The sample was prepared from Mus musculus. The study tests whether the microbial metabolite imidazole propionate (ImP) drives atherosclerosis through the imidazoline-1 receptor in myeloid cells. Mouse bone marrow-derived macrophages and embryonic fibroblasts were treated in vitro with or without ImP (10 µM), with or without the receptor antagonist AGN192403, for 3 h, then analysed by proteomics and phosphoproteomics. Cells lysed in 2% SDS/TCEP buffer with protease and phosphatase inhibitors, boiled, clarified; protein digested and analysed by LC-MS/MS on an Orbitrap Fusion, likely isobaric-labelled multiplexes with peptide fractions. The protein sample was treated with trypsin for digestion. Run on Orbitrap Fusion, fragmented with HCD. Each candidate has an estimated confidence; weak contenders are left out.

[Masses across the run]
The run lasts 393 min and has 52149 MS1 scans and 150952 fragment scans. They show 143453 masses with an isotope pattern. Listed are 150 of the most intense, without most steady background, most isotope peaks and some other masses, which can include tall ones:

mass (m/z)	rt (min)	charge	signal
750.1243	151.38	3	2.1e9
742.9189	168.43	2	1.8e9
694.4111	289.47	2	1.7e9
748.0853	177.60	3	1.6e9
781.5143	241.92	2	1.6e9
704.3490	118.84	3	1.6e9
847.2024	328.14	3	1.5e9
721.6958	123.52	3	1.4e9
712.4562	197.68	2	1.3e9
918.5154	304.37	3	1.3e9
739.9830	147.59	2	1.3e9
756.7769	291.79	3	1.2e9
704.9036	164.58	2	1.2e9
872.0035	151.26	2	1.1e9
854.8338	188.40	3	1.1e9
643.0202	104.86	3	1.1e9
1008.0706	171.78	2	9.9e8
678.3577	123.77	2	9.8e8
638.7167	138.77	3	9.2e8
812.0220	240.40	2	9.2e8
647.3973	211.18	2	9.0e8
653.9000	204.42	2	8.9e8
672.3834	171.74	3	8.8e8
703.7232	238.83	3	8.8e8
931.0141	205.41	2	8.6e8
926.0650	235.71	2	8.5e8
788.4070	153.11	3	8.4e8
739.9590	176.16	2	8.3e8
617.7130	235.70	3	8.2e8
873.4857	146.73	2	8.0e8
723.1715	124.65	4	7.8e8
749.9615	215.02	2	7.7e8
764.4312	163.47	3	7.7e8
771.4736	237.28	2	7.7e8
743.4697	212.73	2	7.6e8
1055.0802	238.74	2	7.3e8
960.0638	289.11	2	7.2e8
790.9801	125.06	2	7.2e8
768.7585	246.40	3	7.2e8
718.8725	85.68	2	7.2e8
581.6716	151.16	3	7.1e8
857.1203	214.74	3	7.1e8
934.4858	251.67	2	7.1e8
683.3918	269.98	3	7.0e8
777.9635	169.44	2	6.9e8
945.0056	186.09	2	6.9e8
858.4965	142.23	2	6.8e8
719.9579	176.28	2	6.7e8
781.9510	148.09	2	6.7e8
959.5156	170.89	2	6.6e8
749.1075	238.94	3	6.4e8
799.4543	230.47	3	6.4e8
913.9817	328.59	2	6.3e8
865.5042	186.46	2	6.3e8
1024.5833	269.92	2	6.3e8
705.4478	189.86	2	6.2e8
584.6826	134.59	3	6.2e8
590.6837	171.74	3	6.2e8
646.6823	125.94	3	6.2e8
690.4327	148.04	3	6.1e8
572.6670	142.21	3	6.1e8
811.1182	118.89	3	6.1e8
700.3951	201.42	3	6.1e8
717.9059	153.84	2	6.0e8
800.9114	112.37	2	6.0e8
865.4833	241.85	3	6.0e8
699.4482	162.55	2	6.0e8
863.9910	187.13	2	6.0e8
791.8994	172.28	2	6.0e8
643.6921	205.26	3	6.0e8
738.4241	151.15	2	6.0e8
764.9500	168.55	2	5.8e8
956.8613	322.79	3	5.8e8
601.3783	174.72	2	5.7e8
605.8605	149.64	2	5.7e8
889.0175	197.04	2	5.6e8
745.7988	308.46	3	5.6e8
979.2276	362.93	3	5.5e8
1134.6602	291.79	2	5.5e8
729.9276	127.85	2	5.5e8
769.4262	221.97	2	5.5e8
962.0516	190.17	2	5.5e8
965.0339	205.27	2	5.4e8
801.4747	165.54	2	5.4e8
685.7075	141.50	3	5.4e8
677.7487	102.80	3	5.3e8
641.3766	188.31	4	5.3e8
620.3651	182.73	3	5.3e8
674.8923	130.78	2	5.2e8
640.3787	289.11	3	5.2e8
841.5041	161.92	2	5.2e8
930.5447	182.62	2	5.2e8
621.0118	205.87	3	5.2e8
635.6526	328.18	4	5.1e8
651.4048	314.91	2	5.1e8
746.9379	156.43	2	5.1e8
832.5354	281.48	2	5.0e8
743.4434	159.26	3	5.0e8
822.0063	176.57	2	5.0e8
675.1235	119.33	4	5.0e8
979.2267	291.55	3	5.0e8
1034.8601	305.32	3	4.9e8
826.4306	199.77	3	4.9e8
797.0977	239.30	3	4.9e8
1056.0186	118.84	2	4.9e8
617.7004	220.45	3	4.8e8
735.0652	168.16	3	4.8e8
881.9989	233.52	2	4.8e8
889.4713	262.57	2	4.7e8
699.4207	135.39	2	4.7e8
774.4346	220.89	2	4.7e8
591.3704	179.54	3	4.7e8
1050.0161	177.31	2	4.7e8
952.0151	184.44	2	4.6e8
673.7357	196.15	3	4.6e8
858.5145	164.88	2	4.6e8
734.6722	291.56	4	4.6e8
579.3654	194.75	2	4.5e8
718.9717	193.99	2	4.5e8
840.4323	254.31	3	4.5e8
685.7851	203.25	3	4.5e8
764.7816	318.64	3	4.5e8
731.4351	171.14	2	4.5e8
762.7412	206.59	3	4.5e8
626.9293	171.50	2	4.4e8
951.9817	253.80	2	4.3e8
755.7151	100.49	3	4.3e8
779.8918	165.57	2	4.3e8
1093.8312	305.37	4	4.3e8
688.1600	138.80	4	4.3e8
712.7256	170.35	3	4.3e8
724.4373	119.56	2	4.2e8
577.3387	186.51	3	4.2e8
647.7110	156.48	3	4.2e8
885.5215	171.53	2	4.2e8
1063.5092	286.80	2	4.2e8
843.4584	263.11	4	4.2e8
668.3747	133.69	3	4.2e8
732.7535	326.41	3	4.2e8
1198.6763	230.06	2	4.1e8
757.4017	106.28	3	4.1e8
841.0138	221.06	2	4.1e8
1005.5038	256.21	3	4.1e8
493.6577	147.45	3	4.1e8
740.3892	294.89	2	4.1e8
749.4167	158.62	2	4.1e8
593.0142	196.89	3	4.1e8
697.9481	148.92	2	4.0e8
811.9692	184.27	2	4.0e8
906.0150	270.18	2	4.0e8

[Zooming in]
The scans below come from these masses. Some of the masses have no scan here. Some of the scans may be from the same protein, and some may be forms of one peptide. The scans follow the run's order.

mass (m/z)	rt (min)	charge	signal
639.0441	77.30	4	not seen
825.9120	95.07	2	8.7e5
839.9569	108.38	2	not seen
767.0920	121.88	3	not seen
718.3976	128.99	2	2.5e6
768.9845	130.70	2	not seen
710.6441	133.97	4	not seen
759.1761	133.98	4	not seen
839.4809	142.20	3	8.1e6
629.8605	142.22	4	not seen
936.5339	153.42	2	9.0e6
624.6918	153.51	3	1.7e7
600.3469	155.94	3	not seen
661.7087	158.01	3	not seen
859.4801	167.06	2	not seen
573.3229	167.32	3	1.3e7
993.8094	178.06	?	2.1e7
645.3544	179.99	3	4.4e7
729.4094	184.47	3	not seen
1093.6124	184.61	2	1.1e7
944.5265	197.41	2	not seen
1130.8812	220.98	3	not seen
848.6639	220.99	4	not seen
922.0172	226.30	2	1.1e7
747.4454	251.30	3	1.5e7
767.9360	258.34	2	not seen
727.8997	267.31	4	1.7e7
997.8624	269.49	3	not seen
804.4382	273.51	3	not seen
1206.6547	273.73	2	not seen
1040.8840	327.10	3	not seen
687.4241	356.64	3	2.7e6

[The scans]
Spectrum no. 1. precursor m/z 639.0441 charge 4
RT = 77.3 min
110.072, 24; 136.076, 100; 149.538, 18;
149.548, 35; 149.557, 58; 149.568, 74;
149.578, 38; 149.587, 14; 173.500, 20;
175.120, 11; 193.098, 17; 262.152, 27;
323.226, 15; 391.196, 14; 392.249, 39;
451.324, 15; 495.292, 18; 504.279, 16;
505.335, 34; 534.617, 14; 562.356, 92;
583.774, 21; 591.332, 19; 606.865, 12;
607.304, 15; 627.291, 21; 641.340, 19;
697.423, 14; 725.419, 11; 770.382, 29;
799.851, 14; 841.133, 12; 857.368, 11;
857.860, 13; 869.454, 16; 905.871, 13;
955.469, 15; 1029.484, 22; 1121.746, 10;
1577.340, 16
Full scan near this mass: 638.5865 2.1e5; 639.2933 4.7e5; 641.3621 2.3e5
Assigned peaks:
- 136.08: immonium Y
- 562.36: b3
- 392.25: b1
- 505.34: b2
- 770.38: y6
- 262.15: y2
- 110.07: immonium H
- 1029.48: y8
- 583.77: y9 2+
- 627.29: y10 2+
- 641.34: y5
- 504.28: y4
- 869.45: y7
- 955.47: b6
- 391.20: y3
- 799.85: y13 2+
- 697.42: a4
- 905.87: y15-H2O 2+
- 175.12: y1
- 725.42: b4
- 857.37: y14 2+
Plausible peptides:
#1 [TMTpro]-SIGYDDTDESHC[Carbamidomethyl]VEHIESR, 99%

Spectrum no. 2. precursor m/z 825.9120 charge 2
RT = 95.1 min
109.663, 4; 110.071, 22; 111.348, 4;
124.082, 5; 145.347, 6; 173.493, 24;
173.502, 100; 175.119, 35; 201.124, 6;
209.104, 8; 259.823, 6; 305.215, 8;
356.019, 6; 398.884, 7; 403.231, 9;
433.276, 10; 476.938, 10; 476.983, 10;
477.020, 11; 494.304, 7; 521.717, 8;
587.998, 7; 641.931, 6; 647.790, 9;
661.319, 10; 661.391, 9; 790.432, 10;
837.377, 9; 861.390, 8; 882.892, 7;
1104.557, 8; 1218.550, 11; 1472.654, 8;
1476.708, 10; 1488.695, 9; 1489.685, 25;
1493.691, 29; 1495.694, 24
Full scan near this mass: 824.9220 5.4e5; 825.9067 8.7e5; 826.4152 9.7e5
Assigned peaks:
- 175.12: y1
- 1218.55: y10
- 790.43: b4
- 433.28: b1
- 1476.71: b10
- 661.32: y5
- 661.39: b3
- 403.23: y3
- 305.22: tag ion
- 861.39: y7
Plausible peptides:
#1 [TMTpro]-QVEEAEEEIDR, 99%

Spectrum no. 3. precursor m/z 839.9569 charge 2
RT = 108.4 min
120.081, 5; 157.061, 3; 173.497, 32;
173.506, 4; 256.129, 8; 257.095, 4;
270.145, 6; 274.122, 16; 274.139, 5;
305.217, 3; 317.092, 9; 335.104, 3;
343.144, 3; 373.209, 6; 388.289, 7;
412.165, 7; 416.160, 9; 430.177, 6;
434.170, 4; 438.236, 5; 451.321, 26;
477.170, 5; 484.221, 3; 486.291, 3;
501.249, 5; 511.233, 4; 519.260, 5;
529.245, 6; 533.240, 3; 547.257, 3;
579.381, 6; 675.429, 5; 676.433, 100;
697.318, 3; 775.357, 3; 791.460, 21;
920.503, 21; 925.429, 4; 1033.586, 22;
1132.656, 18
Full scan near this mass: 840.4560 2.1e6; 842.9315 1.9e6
Assigned peaks:
- 676.43: y3
- 451.32: y1
- 1033.59: y6
- 920.50: y5
- 791.46: y4
- 1132.66: y7
- 274.12: b2
- 317.09: internal C[Carbamidomethyl]SS-H2O
- 256.13: internal SSV-H2O
- 529.25: b5-H2O
- 373.21: internal SSVV
- 430.18: b4-H2O
- 579.38: y2
- 519.26: a5
- 274.14: internal SSV
- 434.17: internal C[Carbamidomethyl]SSV
- 305.22: tag ion
- 343.14: b3-H2O
- 547.26: b5
- 335.10: internal C[Carbamidomethyl]SS
Plausible peptides:
#1 LC[Carbamidomethyl]SSVVIEDPQK[TMTpro], 99%

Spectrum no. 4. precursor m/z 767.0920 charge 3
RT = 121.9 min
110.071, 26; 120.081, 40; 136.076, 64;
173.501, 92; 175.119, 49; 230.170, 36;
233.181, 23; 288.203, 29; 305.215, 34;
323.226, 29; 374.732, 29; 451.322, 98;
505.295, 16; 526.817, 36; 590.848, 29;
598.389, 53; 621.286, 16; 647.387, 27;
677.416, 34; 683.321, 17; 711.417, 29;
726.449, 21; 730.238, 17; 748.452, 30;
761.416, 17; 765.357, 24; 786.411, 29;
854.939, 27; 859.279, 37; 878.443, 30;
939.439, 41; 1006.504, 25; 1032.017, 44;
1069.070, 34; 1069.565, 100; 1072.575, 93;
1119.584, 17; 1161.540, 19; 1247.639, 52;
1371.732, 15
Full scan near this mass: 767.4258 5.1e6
Assigned peaks:
- 1247.64: y10
- 175.12: y1
- 526.82: b4 2+
- 305.22: tag ion
- 878.44: y7
- 590.85: b5 2+
- 288.20: y2
- 711.42: b7 2+
- 647.39: b6 2+
- 1006.50: y8
- 765.36: y6
- 1119.58: y9
- 761.42: prec-NH3 3+
- 505.30: b2
Plausible peptides:
#1 [TMTpro]-AEK[TMTpro]DQLQLSC[Carbamidomethyl]TELR, 99%

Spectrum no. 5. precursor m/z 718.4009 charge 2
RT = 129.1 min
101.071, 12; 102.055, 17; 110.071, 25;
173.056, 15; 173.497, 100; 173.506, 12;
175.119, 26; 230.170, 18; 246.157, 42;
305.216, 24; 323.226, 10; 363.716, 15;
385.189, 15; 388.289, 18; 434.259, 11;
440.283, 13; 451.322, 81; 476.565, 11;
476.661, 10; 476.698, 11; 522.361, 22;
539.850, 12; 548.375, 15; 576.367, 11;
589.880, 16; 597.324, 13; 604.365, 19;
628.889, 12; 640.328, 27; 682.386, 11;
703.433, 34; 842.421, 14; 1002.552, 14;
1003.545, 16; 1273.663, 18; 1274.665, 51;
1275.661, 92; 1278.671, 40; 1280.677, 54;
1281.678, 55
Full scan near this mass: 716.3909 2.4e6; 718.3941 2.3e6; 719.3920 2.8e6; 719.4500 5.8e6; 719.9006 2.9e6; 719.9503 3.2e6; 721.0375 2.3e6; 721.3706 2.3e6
Assigned peaks:
- 246.16: y2
- 703.43: b4
- 175.12: y1
- 305.22: tag ion
- 604.37: b3
- 102.06: immonium E
- 1002.55: y9
- 101.07: immonium Q
- 576.37: a3
- 434.26: b1
Plausible peptides:
#1 [TMTpro]-EGLVVQMEAR, 99%

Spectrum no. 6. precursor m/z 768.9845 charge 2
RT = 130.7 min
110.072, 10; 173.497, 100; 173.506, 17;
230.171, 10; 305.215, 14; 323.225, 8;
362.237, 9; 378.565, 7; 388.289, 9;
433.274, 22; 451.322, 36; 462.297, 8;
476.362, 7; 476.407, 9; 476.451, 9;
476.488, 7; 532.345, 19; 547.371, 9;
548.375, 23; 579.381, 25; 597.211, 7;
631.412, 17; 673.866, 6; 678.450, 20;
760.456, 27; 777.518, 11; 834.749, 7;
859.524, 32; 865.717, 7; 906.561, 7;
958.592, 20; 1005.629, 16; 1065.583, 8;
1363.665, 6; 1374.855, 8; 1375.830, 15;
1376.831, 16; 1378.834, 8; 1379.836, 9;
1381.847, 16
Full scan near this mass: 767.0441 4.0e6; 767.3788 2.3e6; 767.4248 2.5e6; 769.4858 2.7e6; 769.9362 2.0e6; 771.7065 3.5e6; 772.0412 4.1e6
Assigned peaks:
- 451.32: y1
- 859.52: b6
- 760.46: b5
- 579.38: y2
- 433.27: b2
- 958.59: b7
- 678.45: y3
- 532.35: b3
- 631.41: b4
- 1005.63: y6
- 305.22: tag ion
- 777.52: y4
- 362.24: b1
- 906.56: y5
Plausible peptides:
#1 [TMTpro]-GAVVEVVQK[TMTpro], 99%

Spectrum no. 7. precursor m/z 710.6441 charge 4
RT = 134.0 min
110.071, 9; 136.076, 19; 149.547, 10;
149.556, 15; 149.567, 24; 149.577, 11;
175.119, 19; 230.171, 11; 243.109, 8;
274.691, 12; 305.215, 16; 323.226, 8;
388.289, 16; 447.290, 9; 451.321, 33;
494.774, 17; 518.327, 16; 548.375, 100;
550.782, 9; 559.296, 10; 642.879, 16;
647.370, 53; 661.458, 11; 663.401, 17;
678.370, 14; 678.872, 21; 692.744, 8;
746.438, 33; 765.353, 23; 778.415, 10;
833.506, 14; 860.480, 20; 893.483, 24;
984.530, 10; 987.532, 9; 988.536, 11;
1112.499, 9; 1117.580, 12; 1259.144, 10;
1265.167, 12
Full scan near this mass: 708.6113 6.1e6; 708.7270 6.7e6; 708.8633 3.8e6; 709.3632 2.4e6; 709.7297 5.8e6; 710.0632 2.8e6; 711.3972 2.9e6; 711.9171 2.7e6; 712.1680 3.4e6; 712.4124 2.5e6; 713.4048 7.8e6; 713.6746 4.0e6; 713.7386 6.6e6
Assigned peaks:
- 765.35: y6
- 136.08: immonium Y
- 175.12: y1
- 642.88: b6 2+
- 305.22: tag ion
- 778.42: y10 2+
Plausible peptides:
#1 [TMTpro]-K[TMTpro]VEGFDMVQK[TMTpro]PSNYER, 60%

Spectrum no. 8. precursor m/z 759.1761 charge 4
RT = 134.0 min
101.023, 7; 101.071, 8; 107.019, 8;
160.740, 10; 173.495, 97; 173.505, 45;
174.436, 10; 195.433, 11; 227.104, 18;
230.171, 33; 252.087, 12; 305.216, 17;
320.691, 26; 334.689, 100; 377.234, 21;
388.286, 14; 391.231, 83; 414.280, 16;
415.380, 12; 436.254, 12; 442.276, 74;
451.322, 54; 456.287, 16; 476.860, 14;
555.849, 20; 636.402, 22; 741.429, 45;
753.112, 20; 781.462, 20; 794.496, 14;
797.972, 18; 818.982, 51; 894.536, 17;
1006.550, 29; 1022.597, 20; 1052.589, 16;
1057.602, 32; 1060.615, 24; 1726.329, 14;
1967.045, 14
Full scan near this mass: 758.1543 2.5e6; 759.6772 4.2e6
Assigned peaks:
- 334.69: b3 2+
- 391.23: b4 2+
- 442.28: b1
- 451.32: y1
- 818.98: y9 2+
- 1006.55: y12 2+
- 636.40: y3
- 781.46: b4
- 1022.60: b6
- 227.10: internal PE
- 305.22: tag ion
- 894.54: b5
- 414.28: a1
- 101.07: immonium Q
Plausible peptides:
#1 [TMTpro]-HPELLQPYDPEK[TMTpro]NEVNAK[TMTpro], 90%

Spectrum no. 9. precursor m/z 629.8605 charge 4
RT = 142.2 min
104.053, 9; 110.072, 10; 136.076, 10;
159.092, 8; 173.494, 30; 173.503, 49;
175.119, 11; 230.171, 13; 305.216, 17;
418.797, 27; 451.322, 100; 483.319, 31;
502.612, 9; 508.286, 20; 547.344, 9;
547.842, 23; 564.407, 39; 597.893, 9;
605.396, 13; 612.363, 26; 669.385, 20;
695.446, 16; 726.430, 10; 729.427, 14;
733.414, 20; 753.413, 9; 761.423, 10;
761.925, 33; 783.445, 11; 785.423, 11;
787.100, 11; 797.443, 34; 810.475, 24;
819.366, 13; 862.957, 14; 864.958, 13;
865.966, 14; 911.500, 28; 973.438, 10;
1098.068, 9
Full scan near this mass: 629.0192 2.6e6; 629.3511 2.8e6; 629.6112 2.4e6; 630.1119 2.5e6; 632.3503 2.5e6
Assigned peaks:
- 451.32: y1
- 564.41: y2
- 797.44: b9 2+
- 761.93: b8 2+
- 483.32: b3 2+
- 911.50: b11 2+
- 418.80: b2 2+
- 612.36: b5 2+
- 810.48: y4
- 547.84: b4 2+
- 733.41: b7 2+
- 669.39: b6 2+
- 305.22: tag ion
- 695.45: y3
- 104.05: immonium M
- 753.41: b8-NH3 2+
Plausible peptides:
#1 [TMTpro]-K[TMTpro]VEEENQGAIDMIK[TMTpro], 99%

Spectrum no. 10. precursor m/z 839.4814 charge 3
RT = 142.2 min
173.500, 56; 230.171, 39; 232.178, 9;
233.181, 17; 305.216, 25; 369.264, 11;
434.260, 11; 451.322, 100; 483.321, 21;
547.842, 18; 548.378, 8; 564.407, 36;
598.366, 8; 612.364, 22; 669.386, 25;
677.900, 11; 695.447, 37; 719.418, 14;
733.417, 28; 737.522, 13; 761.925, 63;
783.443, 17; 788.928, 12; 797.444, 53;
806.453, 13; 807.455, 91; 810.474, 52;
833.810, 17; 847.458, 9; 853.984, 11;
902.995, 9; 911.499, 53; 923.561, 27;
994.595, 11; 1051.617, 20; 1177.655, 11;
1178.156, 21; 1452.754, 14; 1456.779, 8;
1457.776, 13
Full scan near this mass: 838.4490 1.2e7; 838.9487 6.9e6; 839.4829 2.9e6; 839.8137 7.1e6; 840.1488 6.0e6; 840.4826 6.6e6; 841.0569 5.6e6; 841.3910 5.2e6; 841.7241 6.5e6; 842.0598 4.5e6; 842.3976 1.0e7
Same neutral mass as scan 9, at another charge and at about the same time. The peaks in common include that scan's b7 2+, b8 2+, b9 2+, b11 2+, y1, y2, y3 and y4.
Assigned peaks:
- 451.32: y1
- 761.93: b8 2+
- 911.50: b11 2+
- 797.44: b9 2+
- 810.47: y4
- 695.45: y3
- 564.41: y2
- 733.42: b7 2+
- 923.56: y5
- 305.22: tag ion
- 669.39: b6 2+
- 612.36: b5 2+
- 483.32: b3 2+
- 1051.62: y7
- 547.84: b4 2+
- 833.81: prec-NH3 3+
- 737.52: b1
- 788.93: b9-NH3 2+
- 369.26: b1 2+
- 994.60: y6
- 853.98: b10 2+
- 903.00: b11-NH3 2+
Plausible peptides:
#1 [TMTpro]-K[TMTpro]VEEENQGAIDMIK[TMTpro], 99%

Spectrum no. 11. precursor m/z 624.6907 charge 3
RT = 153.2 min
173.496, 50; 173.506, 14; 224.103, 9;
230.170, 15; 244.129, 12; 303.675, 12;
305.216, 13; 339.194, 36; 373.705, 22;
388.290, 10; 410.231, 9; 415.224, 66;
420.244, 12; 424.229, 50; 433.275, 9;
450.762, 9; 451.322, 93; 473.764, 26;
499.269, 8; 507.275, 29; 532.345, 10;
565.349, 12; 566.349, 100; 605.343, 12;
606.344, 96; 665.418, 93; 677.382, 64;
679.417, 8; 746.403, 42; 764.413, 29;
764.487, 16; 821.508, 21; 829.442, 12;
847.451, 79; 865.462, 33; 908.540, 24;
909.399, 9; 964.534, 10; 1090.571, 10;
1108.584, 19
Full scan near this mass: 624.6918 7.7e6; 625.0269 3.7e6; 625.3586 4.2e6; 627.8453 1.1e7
Assigned peaks:
- 566.35: y2
- 606.34: b3
- 451.32: y1
- 665.42: y3
- 847.45: b6-H2O
- 677.38: b4
- 746.40: b5-H2O
- 865.46: b6
- 507.28: b2
- 764.41: b5
- 908.54: y6
- 821.51: y5
- 1108.58: b9
- 764.49: y4
- 305.22: tag ion
- 420.24: b1
- 244.13: internal VSG
- 1090.57: b9-H2O
- 964.53: b7
Plausible peptides:
#1 [TMTpro]-DSVASTVSGVVDK[TMTpro], 99%

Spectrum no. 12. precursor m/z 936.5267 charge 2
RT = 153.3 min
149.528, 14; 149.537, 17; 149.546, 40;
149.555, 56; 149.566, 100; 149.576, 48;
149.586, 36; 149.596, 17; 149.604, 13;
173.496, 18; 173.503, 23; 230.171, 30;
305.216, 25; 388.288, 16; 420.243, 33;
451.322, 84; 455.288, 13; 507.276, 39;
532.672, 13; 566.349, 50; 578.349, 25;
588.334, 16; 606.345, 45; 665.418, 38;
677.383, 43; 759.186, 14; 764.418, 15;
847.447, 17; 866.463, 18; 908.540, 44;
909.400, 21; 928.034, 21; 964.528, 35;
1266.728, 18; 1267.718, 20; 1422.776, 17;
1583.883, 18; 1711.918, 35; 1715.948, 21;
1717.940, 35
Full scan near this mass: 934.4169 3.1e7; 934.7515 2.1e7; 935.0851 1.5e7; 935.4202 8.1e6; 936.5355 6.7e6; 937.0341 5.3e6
Same neutral mass as scan 11, in a different charge state and at about the same time. Recurring here: scan 11's b3, b4, b5, b7, y1, y2, y3 and y6.
Assigned peaks:
- 451.32: y1
- 566.35: y2
- 606.35: b3
- 908.54: y6
- 677.38: b4
- 507.28: b2
- 665.42: y3
- 964.53: b7
- 420.24: b1
- 305.22: tag ion
- 578.35: a3
- 1266.73: y10
- 847.45: b6-H2O
- 588.33: b3-H2O
- 764.42: b5
Plausible peptides:
#1 [TMTpro]-DSVASTVSGVVDK[TMTpro], 90%

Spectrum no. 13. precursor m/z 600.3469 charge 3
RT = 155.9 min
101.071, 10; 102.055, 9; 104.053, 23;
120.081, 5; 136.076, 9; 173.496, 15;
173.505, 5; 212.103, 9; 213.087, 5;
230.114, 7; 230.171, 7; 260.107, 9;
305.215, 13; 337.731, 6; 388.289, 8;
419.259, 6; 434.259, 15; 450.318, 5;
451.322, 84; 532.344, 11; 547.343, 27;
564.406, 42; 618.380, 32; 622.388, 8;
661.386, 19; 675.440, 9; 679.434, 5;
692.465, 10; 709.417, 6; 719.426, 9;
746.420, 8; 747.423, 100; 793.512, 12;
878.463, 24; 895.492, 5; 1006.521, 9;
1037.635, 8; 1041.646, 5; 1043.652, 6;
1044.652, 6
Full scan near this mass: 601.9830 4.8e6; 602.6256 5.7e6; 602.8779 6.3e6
Assigned peaks:
- 747.42: b4
- 451.32: y1
- 564.41: y2
- 618.38: b3
- 547.34: b2
- 878.46: b5
- 104.05: immonium M
- 434.26: b1
- 305.22: tag ion
- 793.51: y4
- 692.47: y3
- 101.07: immonium Q
- 102.06: immonium E
- 260.11: internal MQ
- 719.43: a4
- 675.44: y3-NH3
- 1006.52: b6
- 212.10: internal QT-H2O
- 230.11: internal QT
Plausible peptides:
#1 [TMTpro]-ELAEMQTQLK[TMTpro], 99%

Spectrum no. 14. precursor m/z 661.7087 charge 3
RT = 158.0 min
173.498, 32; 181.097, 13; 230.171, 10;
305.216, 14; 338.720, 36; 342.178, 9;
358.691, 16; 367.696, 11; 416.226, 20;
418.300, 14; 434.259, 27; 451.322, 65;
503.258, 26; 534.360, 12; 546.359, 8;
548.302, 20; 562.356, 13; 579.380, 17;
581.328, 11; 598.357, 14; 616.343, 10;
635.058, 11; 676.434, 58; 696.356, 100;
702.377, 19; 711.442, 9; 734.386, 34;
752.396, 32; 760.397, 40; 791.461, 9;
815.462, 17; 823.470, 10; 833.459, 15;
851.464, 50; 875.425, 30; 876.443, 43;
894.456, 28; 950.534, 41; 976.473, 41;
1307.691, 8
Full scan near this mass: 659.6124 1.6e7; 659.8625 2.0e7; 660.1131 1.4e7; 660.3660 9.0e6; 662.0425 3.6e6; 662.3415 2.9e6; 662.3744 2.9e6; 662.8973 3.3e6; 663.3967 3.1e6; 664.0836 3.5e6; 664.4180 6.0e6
Relative to scan 3, the neutral mass is about 304.21 Da heavier. Recurring here: scan 3's y1, y2, y3 and y4. Moved by the same mass: scan 3's b5 to 851.46.
Assigned peaks:
- 451.32: y1
- 676.43: y3
- 851.46: b5
- 950.53: b6
- 338.72: y3 2+
- 734.39: b4-H2O
- 752.40: b4
- 579.38: y2
- 833.46: b5-H2O
- 418.30: b1
- 305.22: tag ion
- 562.36: y2-NH3
- 823.47: a5
- 791.46: y4
- 1307.69: b9
Plausible peptides:
#1 [TMTpro]-LC[Carbamidomethyl]SSVVIEDPQK[TMTpro], 99%
Likely also present: [TMTpro]-EFDPTITDGSLSGPSR (3+, m/z 661.67): y4 416.23, y5 503.26, b2 581.33, y6 616.34, b3 696.36, y8 760.40, y9 875.43, b5 894.46, y10 976.47

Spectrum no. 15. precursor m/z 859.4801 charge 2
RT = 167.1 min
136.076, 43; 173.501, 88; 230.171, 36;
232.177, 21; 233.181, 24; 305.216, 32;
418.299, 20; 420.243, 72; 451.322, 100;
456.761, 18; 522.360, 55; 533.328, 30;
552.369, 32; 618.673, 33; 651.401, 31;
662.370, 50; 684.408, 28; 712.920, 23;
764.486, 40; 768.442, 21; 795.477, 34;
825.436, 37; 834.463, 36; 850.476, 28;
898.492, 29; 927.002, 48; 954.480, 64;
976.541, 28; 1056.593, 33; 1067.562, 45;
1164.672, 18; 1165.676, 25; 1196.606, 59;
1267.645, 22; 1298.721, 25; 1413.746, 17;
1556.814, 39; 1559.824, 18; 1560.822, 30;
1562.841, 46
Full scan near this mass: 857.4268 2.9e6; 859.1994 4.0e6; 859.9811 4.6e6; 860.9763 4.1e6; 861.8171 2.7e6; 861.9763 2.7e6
Assigned peaks:
- 451.32: y1
- 420.24: b1
- 954.48: b5
- 1196.61: b7
- 522.36: y2
- 662.37: b3
- 1067.56: b6
- 136.08: immonium Y
- 764.49: y4
- 825.44: b4
- 1056.59: y6
- 305.22: tag ion
- 651.40: y3
- 533.33: b2
- 850.48: prec-H2O 2+
- 1298.72: y8
- 1267.65: b8
Plausible peptides:
#1 [TMTpro]-DLEYELEAK[TMTpro], 99%

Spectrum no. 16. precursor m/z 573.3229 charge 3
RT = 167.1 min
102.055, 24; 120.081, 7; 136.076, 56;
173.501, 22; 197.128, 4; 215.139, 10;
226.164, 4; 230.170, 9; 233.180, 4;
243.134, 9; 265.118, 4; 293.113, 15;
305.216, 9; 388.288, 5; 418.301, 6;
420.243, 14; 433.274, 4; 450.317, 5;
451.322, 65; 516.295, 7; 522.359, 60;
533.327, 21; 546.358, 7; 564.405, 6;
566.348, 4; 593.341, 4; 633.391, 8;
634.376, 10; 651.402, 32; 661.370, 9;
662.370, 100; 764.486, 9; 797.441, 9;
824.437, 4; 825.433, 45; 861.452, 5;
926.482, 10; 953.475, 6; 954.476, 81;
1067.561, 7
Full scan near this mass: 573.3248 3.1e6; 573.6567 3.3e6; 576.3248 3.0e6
Same neutral mass as scan 15, in a different charge state and at about the same time. Shared peaks include scan 15's b3, b4, b5, b6, y1, y2, y3 and y4.
Assigned peaks:
- 662.37: b3
- 954.48: b5
- 451.32: y1
- 522.36: y2
- 136.08: immonium Y
- 825.43: b4
- 651.40: y3
- 102.06: immonium E
- 533.33: b2
- 293.11: internal EY
- 420.24: b1
- 215.14: internal LE-CO
- 634.38: a3
- 926.48: a5
- 797.44: a4
- 305.22: tag ion
- 243.13: internal LE
- 764.49: y4
- 633.39: y3-H2O
- 1067.56: b6
- 265.12: internal EY-CO
- 226.16: y1 2+
Plausible peptides:
#1 [TMTpro]-DLEYELEAK[TMTpro], 99%

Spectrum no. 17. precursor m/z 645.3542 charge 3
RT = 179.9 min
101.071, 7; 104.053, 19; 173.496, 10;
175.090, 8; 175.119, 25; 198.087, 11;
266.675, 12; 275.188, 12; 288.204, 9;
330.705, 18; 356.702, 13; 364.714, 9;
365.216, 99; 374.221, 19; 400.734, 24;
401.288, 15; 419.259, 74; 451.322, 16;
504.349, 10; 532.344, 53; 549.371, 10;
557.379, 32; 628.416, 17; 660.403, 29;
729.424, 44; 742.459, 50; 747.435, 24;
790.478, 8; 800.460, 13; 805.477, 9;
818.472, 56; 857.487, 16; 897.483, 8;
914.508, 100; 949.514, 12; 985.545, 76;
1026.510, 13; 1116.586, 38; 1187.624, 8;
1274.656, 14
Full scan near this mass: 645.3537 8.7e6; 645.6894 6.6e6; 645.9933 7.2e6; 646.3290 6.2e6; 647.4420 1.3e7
Assigned peaks:
- 985.55: b7
- 419.26: b1
- 818.47: y4
- 532.34: b2
- 1116.59: b8
- 400.73: y4-H2O 2+
- 104.05: immonium M
- 451.32: y1
- 800.46: y4-H2O
- 949.51: y5
- 504.35: a2
Plausible peptides:
#1 [TMTpro]-NLSHAGTMHTEK[TMTpro], 65%

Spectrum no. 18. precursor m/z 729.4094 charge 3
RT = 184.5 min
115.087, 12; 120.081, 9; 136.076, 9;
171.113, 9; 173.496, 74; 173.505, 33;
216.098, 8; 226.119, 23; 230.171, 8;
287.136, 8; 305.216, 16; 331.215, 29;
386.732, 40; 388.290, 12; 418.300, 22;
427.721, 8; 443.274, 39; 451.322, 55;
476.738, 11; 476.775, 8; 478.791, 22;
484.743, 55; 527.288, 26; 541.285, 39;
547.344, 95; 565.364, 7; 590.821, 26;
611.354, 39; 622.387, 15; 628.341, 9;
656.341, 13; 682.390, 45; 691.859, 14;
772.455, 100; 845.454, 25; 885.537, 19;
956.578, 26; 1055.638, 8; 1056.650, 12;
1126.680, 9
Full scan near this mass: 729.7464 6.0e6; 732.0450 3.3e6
Assigned peaks:
- 772.46: b4
- 547.34: b2
- 451.32: y1
- 682.39: y3
- 611.35: y2
- 956.58: b6
- 845.45: y4
- 226.12: internal PQ
- 418.30: b1
- 885.54: b5
- 305.22: tag ion
- 136.08: immonium Y
- 1126.68: b8
- 171.11: internal AV
- 216.10: internal NT
- 287.14: internal ANT
- 1055.64: b7
Plausible peptides:
#1 [TMTpro]-LEPQIAVANTYAC[Carbamidomethyl]K[TMTpro], 99%

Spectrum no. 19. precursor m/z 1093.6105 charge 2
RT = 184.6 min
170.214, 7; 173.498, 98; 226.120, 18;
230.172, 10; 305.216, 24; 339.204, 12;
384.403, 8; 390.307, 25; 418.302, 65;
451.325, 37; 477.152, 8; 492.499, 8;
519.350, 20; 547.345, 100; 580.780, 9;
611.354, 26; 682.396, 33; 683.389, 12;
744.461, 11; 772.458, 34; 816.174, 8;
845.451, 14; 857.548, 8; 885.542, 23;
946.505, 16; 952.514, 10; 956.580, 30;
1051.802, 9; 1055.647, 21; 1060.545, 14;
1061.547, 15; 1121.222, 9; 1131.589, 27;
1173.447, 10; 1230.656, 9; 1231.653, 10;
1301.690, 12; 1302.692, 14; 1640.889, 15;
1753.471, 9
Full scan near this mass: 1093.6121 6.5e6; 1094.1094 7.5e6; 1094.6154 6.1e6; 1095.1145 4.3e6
The same neutral mass as scan 18, at another charge and at about the same time. The peaks in common include scan 18's b4, b5, b6, b7, y1, y2, y3 and y4.
Assigned peaks:
- 547.35: b2
- 418.30: b1
- 451.33: y1
- 772.46: b4
- 682.40: y3
- 956.58: b6
- 1131.59: y7
- 611.35: y2
- 390.31: a1
- 305.22: tag ion
- 885.54: b5
- 1055.65: b7
- 519.35: a2
- 226.12: internal PQ
- 946.51: y5
- 1061.55: y6 iso1
- 1060.55: y6
- 845.45: y4
- 1302.69: y9 iso1
- 1301.69: y9
- 339.20: internal PQI
- 744.46: a4
- 1231.65: y8 iso1
- 1230.66: y8
- 857.55: a5
Plausible peptides:
#1 [TMTpro]-LEPQIAVANTYAC[Carbamidomethyl]K[TMTpro], 99%

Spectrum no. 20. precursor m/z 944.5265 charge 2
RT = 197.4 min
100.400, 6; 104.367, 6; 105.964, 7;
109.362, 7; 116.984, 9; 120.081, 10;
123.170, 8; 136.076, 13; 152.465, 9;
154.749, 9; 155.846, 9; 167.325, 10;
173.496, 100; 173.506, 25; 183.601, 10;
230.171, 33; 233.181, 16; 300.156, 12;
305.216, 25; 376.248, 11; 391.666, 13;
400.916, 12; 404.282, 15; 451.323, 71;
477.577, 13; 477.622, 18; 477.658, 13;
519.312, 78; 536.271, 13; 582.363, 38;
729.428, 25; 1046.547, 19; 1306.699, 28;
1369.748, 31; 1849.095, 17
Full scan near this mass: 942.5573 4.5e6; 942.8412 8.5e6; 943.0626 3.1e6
Assigned peaks:
- 519.31: b2
- 451.32: y1
- 582.36: y2
- 1369.75: y9
- 1306.70: b9
- 305.22: tag ion
- 729.43: y3
- 1046.55: b7
- 404.28: b1
- 120.08: immonium F
Plausible peptides:
#1 [TMTpro]-VDPTSQNLFMK[TMTpro], 99%

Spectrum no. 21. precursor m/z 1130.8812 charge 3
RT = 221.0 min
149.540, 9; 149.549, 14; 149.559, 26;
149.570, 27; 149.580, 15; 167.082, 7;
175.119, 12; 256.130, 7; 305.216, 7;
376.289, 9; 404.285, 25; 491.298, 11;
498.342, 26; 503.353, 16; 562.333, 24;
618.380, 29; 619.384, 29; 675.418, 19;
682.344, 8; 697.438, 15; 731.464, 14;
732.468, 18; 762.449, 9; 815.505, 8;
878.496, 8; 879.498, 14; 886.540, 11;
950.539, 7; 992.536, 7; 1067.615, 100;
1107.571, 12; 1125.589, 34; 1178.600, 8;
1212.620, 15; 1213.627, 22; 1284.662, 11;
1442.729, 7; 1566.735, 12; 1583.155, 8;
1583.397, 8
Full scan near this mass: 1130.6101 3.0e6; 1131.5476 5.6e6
Assigned peaks:
- 1125.59: y10
- 498.34: y4
- 562.33: b2
- 1213.63: y11 iso1
- 675.42: b3
- 1212.62: y11
- 697.44: y6
- 175.12: y1
- 1107.57: b7
- 491.30: b1
- 762.45: b4
- 1178.60: b8
- 305.22: tag ion
- 256.13: internal PSA
- 992.54: b6
Plausible peptides:
#1 [TMTpro]-WALSTEDANASDPSAEGTASPESDAQPLIR, 90%

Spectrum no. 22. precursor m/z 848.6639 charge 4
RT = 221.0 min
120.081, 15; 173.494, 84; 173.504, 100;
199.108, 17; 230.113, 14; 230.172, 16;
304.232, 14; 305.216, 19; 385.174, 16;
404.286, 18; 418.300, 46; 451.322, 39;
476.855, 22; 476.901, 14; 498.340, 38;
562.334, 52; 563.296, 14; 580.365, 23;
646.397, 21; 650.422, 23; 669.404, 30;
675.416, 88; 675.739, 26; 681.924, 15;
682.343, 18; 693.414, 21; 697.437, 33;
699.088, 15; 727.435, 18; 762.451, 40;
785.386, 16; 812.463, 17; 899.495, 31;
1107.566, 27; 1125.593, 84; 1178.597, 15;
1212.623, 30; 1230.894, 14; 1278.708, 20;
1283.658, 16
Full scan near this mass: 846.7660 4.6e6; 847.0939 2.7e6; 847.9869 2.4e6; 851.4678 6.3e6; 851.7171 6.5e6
Assigned peaks:
- 675.42: b3
- 1125.59: y10
- 562.33: b2
- 762.45: b4
- 498.34: y4
- 697.44: y6
- 899.50: y8
- 1212.62: y11
- 1107.57: b7
- 305.22: tag ion
- 812.46: y7
- 385.17: internal PSAE
- 1283.66: y12
- 1178.60: b8
- 230.11: internal GTA
- 563.30: y10 2+
Plausible peptides:
#1 [TMTpro]-WALSTEDANASDPSAEGTASPESDAQPLIR as its M+1 isotope, 90%

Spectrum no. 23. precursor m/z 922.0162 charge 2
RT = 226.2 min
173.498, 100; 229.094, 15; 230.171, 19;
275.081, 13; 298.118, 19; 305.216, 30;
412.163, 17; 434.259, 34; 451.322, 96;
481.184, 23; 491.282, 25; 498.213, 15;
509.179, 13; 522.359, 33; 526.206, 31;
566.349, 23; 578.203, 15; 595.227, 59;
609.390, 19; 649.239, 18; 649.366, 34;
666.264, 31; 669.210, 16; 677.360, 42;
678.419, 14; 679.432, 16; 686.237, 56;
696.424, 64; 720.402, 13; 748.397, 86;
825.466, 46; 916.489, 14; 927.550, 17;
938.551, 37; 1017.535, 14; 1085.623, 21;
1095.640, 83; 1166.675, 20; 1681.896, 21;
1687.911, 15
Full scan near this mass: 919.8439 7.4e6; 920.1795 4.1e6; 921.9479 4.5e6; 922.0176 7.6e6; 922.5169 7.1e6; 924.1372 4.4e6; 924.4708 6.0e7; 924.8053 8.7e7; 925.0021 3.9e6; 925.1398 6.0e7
Assigned peaks:
- 451.32: y1
- 748.40: b4
- 1095.64: y7
- 677.36: b3
- 434.26: b1
- 649.37: a3
- 305.22: tag ion
- 491.28: b2
- 566.35: y2
- 1166.68: y8
- 927.55: y5
- 679.43: y3
- 916.49: b6
- 1017.54: b7
- 720.40: a4
Plausible peptides:
#1 [TMTpro]-EGWAPATFIDK[TMTpro], 99%

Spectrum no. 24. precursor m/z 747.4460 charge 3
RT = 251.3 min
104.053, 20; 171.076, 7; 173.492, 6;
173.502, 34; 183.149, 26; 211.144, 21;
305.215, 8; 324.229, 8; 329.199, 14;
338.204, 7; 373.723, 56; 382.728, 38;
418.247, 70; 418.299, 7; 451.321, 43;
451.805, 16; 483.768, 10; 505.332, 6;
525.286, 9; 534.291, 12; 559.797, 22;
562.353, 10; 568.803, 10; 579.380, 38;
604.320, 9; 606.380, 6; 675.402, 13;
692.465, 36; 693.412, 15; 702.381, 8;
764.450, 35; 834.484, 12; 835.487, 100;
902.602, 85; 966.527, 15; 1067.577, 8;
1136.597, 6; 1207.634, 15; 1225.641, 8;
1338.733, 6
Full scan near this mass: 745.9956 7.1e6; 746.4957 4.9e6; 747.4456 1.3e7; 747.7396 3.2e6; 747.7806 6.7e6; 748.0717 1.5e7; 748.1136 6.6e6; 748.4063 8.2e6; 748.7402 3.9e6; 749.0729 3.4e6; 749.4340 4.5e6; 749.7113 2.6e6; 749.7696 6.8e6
Assigned peaks:
- 835.49: b6
- 902.60: y5
- 451.32: y1
- 579.38: y2
- 692.47: y3
- 764.45: b5
- 183.15: internal LP-CO
- 211.14: internal LP
- 104.05: immonium M
- 451.81: y5 2+
- 693.41: b4
- 966.53: b7
- 1207.63: b10-H2O
- 675.40: b4-H2O
- 562.35: y2-NH3
- 305.22: tag ion
- 1067.58: b8
- 1225.64: b10
- 324.23: internal LPI
- 1136.60: b9-H2O
- 505.33: b2
- 606.38: b3
- 1338.73: b11
Plausible peptides:
#1 [TMTpro]-TVTSAAMTSALPIIQK[TMTpro], 99%

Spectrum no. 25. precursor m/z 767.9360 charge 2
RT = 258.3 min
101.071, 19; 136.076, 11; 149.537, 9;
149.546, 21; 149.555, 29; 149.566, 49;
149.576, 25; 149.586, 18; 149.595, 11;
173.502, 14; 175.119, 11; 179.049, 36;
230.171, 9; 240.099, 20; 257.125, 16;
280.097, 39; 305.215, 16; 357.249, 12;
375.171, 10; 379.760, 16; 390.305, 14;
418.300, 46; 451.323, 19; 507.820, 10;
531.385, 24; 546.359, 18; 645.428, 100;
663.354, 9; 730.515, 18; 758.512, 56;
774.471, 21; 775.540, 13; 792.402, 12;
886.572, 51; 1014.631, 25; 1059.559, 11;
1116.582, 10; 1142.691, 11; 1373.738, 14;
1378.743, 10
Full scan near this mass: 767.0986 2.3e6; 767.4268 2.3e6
Assigned peaks:
- 645.43: b3
- 758.51: b4
- 886.57: b5
- 418.30: b1
- 280.10: y2
- 179.05: y1
- 1014.63: b6
- 531.39: b2
- 101.07: immonium Q
- 730.52: a4
- 257.13: internal QQ
- 305.22: tag ion
- 390.31: a1
- 1142.69: b7
- 375.17: y3-H2O
Plausible peptides:
#1 [TMTpro]-LLNIQQQLTC[Carbamidomethyl], 99%

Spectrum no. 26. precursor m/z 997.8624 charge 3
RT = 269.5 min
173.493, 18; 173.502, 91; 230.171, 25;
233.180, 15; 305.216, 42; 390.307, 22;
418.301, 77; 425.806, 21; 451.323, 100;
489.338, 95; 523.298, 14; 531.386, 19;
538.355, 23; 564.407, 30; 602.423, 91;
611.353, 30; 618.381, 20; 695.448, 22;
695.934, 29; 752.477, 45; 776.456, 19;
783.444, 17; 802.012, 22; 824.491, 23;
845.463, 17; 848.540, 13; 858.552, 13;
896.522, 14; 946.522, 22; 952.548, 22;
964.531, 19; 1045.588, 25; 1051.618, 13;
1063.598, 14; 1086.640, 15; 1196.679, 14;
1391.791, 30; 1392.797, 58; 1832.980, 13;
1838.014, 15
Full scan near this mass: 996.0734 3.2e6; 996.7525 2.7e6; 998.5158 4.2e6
Assigned peaks:
- 451.32: y1
- 489.34: b2
- 305.22: tag ion
- 564.41: y2
- 1045.59: b8-H2O
- 824.49: y4
- 946.52: b7-H2O
- 695.45: y3
- 952.55: y5
- 618.38: b3
- 776.46: b5
- 964.53: b7
- 1063.60: b8
- 1051.62: y6
Plausible peptides:
#1 [TMTpro]-AIEASSTVGQTAENFEVQEMLK[TMTpro] as its M+1 isotope, 95%

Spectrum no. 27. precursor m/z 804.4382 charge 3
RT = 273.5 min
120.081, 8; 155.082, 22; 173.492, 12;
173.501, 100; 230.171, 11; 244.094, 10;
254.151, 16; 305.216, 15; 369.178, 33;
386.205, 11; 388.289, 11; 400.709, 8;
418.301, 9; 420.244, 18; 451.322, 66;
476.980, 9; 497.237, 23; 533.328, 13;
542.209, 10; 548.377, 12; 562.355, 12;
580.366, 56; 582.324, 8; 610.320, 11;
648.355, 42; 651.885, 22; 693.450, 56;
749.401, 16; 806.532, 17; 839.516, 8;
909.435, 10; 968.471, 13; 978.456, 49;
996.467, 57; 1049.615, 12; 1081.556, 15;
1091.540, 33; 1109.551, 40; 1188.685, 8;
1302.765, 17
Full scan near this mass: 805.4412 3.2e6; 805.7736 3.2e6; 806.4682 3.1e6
Assigned peaks:
- 451.32: y1
- 996.47: b6
- 580.37: y2
- 693.45: y3
- 978.46: b6-H2O
- 648.36: b3
- 1109.55: b7
- 1091.54: b7-H2O
- 369.18: internal PGVD
- 497.24: internal PGVDQ
- 651.89: y9 2+
- 155.08: internal PG
- 420.24: b1
- 1302.77: y9
- 806.53: y4
- 749.40: b4
- 254.15: internal PGV
- 1081.56: a7
- 305.22: tag ion
- 968.47: a6
- 533.33: b2
- 1049.62: y6
- 562.36: y2-H2O
- 610.32: internal PGVDQL
- 244.09: internal DQ
- 909.44: b5
- 1188.69: y8-NH3
Plausible peptides:
#1 [TMTpro]-DIDTC[Carbamidomethyl]SIPGVDQLIEK[TMTpro], 99%

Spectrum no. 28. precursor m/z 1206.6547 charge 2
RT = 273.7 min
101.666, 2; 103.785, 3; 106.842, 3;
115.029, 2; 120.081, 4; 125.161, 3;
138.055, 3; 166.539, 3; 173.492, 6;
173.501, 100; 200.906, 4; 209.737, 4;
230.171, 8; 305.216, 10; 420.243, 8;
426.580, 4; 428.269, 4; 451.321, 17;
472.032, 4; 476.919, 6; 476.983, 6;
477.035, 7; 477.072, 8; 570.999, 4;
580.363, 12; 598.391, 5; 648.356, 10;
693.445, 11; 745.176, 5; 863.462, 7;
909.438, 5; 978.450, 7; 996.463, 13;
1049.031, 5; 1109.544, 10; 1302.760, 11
Assigned peaks:
- 451.32: y1
- 996.46: b6
- 580.36: y2
- 693.45: y3
- 1302.76: y9
- 305.22: tag ion
- 1109.54: b7
- 648.36: b3
- 420.24: b1
- 978.45: b6-H2O
- 909.44: b5
Plausible peptides:
#1 [TMTpro]-DIDTC[Carbamidomethyl]SIPGVDQLIEK[TMTpro] as its M+1 isotope, 99%

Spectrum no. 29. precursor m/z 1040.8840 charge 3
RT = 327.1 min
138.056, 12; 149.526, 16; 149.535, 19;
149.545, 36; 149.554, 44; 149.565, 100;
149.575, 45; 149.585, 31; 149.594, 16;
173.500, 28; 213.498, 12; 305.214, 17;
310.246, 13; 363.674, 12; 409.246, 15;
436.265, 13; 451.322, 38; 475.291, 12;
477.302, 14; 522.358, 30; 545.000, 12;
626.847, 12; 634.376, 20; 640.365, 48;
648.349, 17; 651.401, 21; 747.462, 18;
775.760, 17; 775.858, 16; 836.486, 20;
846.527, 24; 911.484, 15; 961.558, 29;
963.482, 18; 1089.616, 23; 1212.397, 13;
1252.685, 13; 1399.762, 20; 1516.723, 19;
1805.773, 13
Assigned peaks:
- 451.32: y1
- 522.36: y2
- 961.56: b6
- 846.53: b5
- 1089.62: b7
- 651.40: y3
- 634.38: b3
- 1399.76: b9
- 747.46: b4
- 305.21: tag ion
- 911.48: y5
- 1252.69: b8
Plausible peptides:
#1 [TMTpro]-SELLVDQYFPLTQEELEMEAK[TMTpro], 99%

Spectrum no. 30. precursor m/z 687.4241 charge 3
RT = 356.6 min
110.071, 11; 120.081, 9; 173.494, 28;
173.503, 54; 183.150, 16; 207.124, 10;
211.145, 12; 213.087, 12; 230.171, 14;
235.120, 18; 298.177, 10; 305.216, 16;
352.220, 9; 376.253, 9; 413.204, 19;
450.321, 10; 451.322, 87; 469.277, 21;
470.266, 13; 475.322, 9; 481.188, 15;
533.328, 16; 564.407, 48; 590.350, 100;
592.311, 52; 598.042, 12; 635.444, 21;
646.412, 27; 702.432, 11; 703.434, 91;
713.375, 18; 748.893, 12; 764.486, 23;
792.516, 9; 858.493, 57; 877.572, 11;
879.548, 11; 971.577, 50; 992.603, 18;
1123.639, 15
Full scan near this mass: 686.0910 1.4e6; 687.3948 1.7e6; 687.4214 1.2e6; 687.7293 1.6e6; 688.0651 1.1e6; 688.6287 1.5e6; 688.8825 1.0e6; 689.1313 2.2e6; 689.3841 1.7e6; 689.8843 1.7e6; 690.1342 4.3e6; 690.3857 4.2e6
Assigned peaks:
- 451.32: y1
- 858.49: b5
- 971.58: b6
- 564.41: y2
- 646.41: b3
- 413.20: internal PLSD
- 305.22: tag ion
- 533.33: b2
- 879.55: y5
- 298.18: internal PLS
- 792.52: y4
Plausible peptides:
#1 [TMTpro]-LDLPDLPLSDLLK[TMTpro], 99%
Likely also present: [TMTpro]-AVDIPHMDIEALK[TMTpro] (3+, m/z 687.40): b2 475.32, b3 590.35, y3 635.44, b4 703.43, y4 764.49, y5 877.57, y6 992.60, y7 1123.64

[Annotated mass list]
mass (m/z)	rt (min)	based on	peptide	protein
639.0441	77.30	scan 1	[TMTpro]-SIGYDDTDESHC[Carbamidomethyl]VEHIESR	Plin2
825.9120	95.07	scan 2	[TMTpro]-QVEEAEEEIDR	Cgnl1
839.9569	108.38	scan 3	LC[Carbamidomethyl]SSVVIEDPQK[TMTpro]	Cgnl1
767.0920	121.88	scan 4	[TMTpro]-AEK[TMTpro]DQLQLSC[Carbamidomethyl]TELR	Specc1
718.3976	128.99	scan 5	[TMTpro]-EGLVVQMEAR	Cgnl1
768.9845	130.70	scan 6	[TMTpro]-GAVVEVVQK[TMTpro]	Sh3pxd2b
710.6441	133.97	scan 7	[TMTpro]-K[TMTpro]VEGFDMVQK[TMTpro]PSNYER (uncertain)	Plin2, if the peptide is right
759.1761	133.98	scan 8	[TMTpro]-HPELLQPYDPEK[TMTpro]NEVNAK[TMTpro]	Cgnl1
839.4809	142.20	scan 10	[TMTpro]-K[TMTpro]VEEENQGAIDMIK[TMTpro]	Specc1
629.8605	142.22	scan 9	[TMTpro]-K[TMTpro]VEEENQGAIDMIK[TMTpro]	Specc1
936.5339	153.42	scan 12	[TMTpro]-DSVASTVSGVVDK[TMTpro]	Plin2
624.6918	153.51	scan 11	[TMTpro]-DSVASTVSGVVDK[TMTpro]	Plin2
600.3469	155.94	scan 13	[TMTpro]-ELAEMQTQLK[TMTpro]	Cgnl1
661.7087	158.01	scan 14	[TMTpro]-LC[Carbamidomethyl]SSVVIEDPQK[TMTpro]	Cgnl1
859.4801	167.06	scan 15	[TMTpro]-DLEYELEAK[TMTpro]	Cgnl1
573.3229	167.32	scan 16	[TMTpro]-DLEYELEAK[TMTpro]	Cgnl1
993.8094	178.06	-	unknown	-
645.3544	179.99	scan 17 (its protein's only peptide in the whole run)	[TMTpro]-NLSHAGTMHTEK[TMTpro] (uncertain)	Zfy2, if the peptide is right (rests on one peptide)
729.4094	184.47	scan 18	[TMTpro]-LEPQIAVANTYAC[Carbamidomethyl]K[TMTpro]	Plin2
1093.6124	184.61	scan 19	[TMTpro]-LEPQIAVANTYAC[Carbamidomethyl]K[TMTpro]	Plin2
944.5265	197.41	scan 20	[TMTpro]-VDPTSQNLFMK[TMTpro]	Sh3pxd2b
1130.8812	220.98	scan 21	[TMTpro]-WALSTEDANASDPSAEGTASPESDAQPLIR	Specc1
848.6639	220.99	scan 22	[TMTpro]-WALSTEDANASDPSAEGTASPESDAQPLIR as its M+1 isotope	Specc1
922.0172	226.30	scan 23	[TMTpro]-EGWAPATFIDK[TMTpro]	Sh3pxd2b
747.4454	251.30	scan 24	[TMTpro]-TVTSAAMTSALPIIQK[TMTpro]	Plin2
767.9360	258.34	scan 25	[TMTpro]-LLNIQQQLTC[Carbamidomethyl]	Specc1
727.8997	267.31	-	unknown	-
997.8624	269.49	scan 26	[TMTpro]-AIEASSTVGQTAENFEVQEMLK[TMTpro] as its M+1 isotope	Specc1
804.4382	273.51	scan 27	[TMTpro]-DIDTC[Carbamidomethyl]SIPGVDQLIEK[TMTpro]	Cgnl1
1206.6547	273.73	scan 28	[TMTpro]-DIDTC[Carbamidomethyl]SIPGVDQLIEK[TMTpro] as its M+1 isotope	Cgnl1
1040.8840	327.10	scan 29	[TMTpro]-SELLVDQYFPLTQEELEMEAK[TMTpro]	Plin2
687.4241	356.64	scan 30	[TMTpro]-LDLPDLPLSDLLK[TMTpro]	Specc1

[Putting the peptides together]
- Scans 1, 11, 12, 18, 19, 24 and 29: 5 peptides of Perilipin-2 (Plin2, P43883). These scans cover residues 56-85, 128-140, 181-201 and 289-307 of its 425 residues. Scan 7 may belong here too.
- Scans 2, 3, 5, 8, 13, 14, 15, 16, 27 and 28: 7 peptides of Cingulin-like protein 1 (Cgnl1, Q6AW69). These scans cover residues 149-166, 219-230, 345-360, 981-990, 1040-1048, 1141-1150 and 1210-1220 of its 1297 residues.
- Scans 4, 9, 10, 21, 22, 25, 26 and 30: 6 peptides of Cytospin-B (Specc1, Q5SXY1). These scans cover residues 197-226, 483-492, 496-509, 564-585, 589-602 and 885-897 of its 1067 residues.
- Scans 6, 20 and 23: 3 peptides of SH3 and PX domain-containing protein 2B (Sh3pxd2b, A2AAY5). These scans cover residues 245-253, 414-424 and 624-634 of its 908 residues.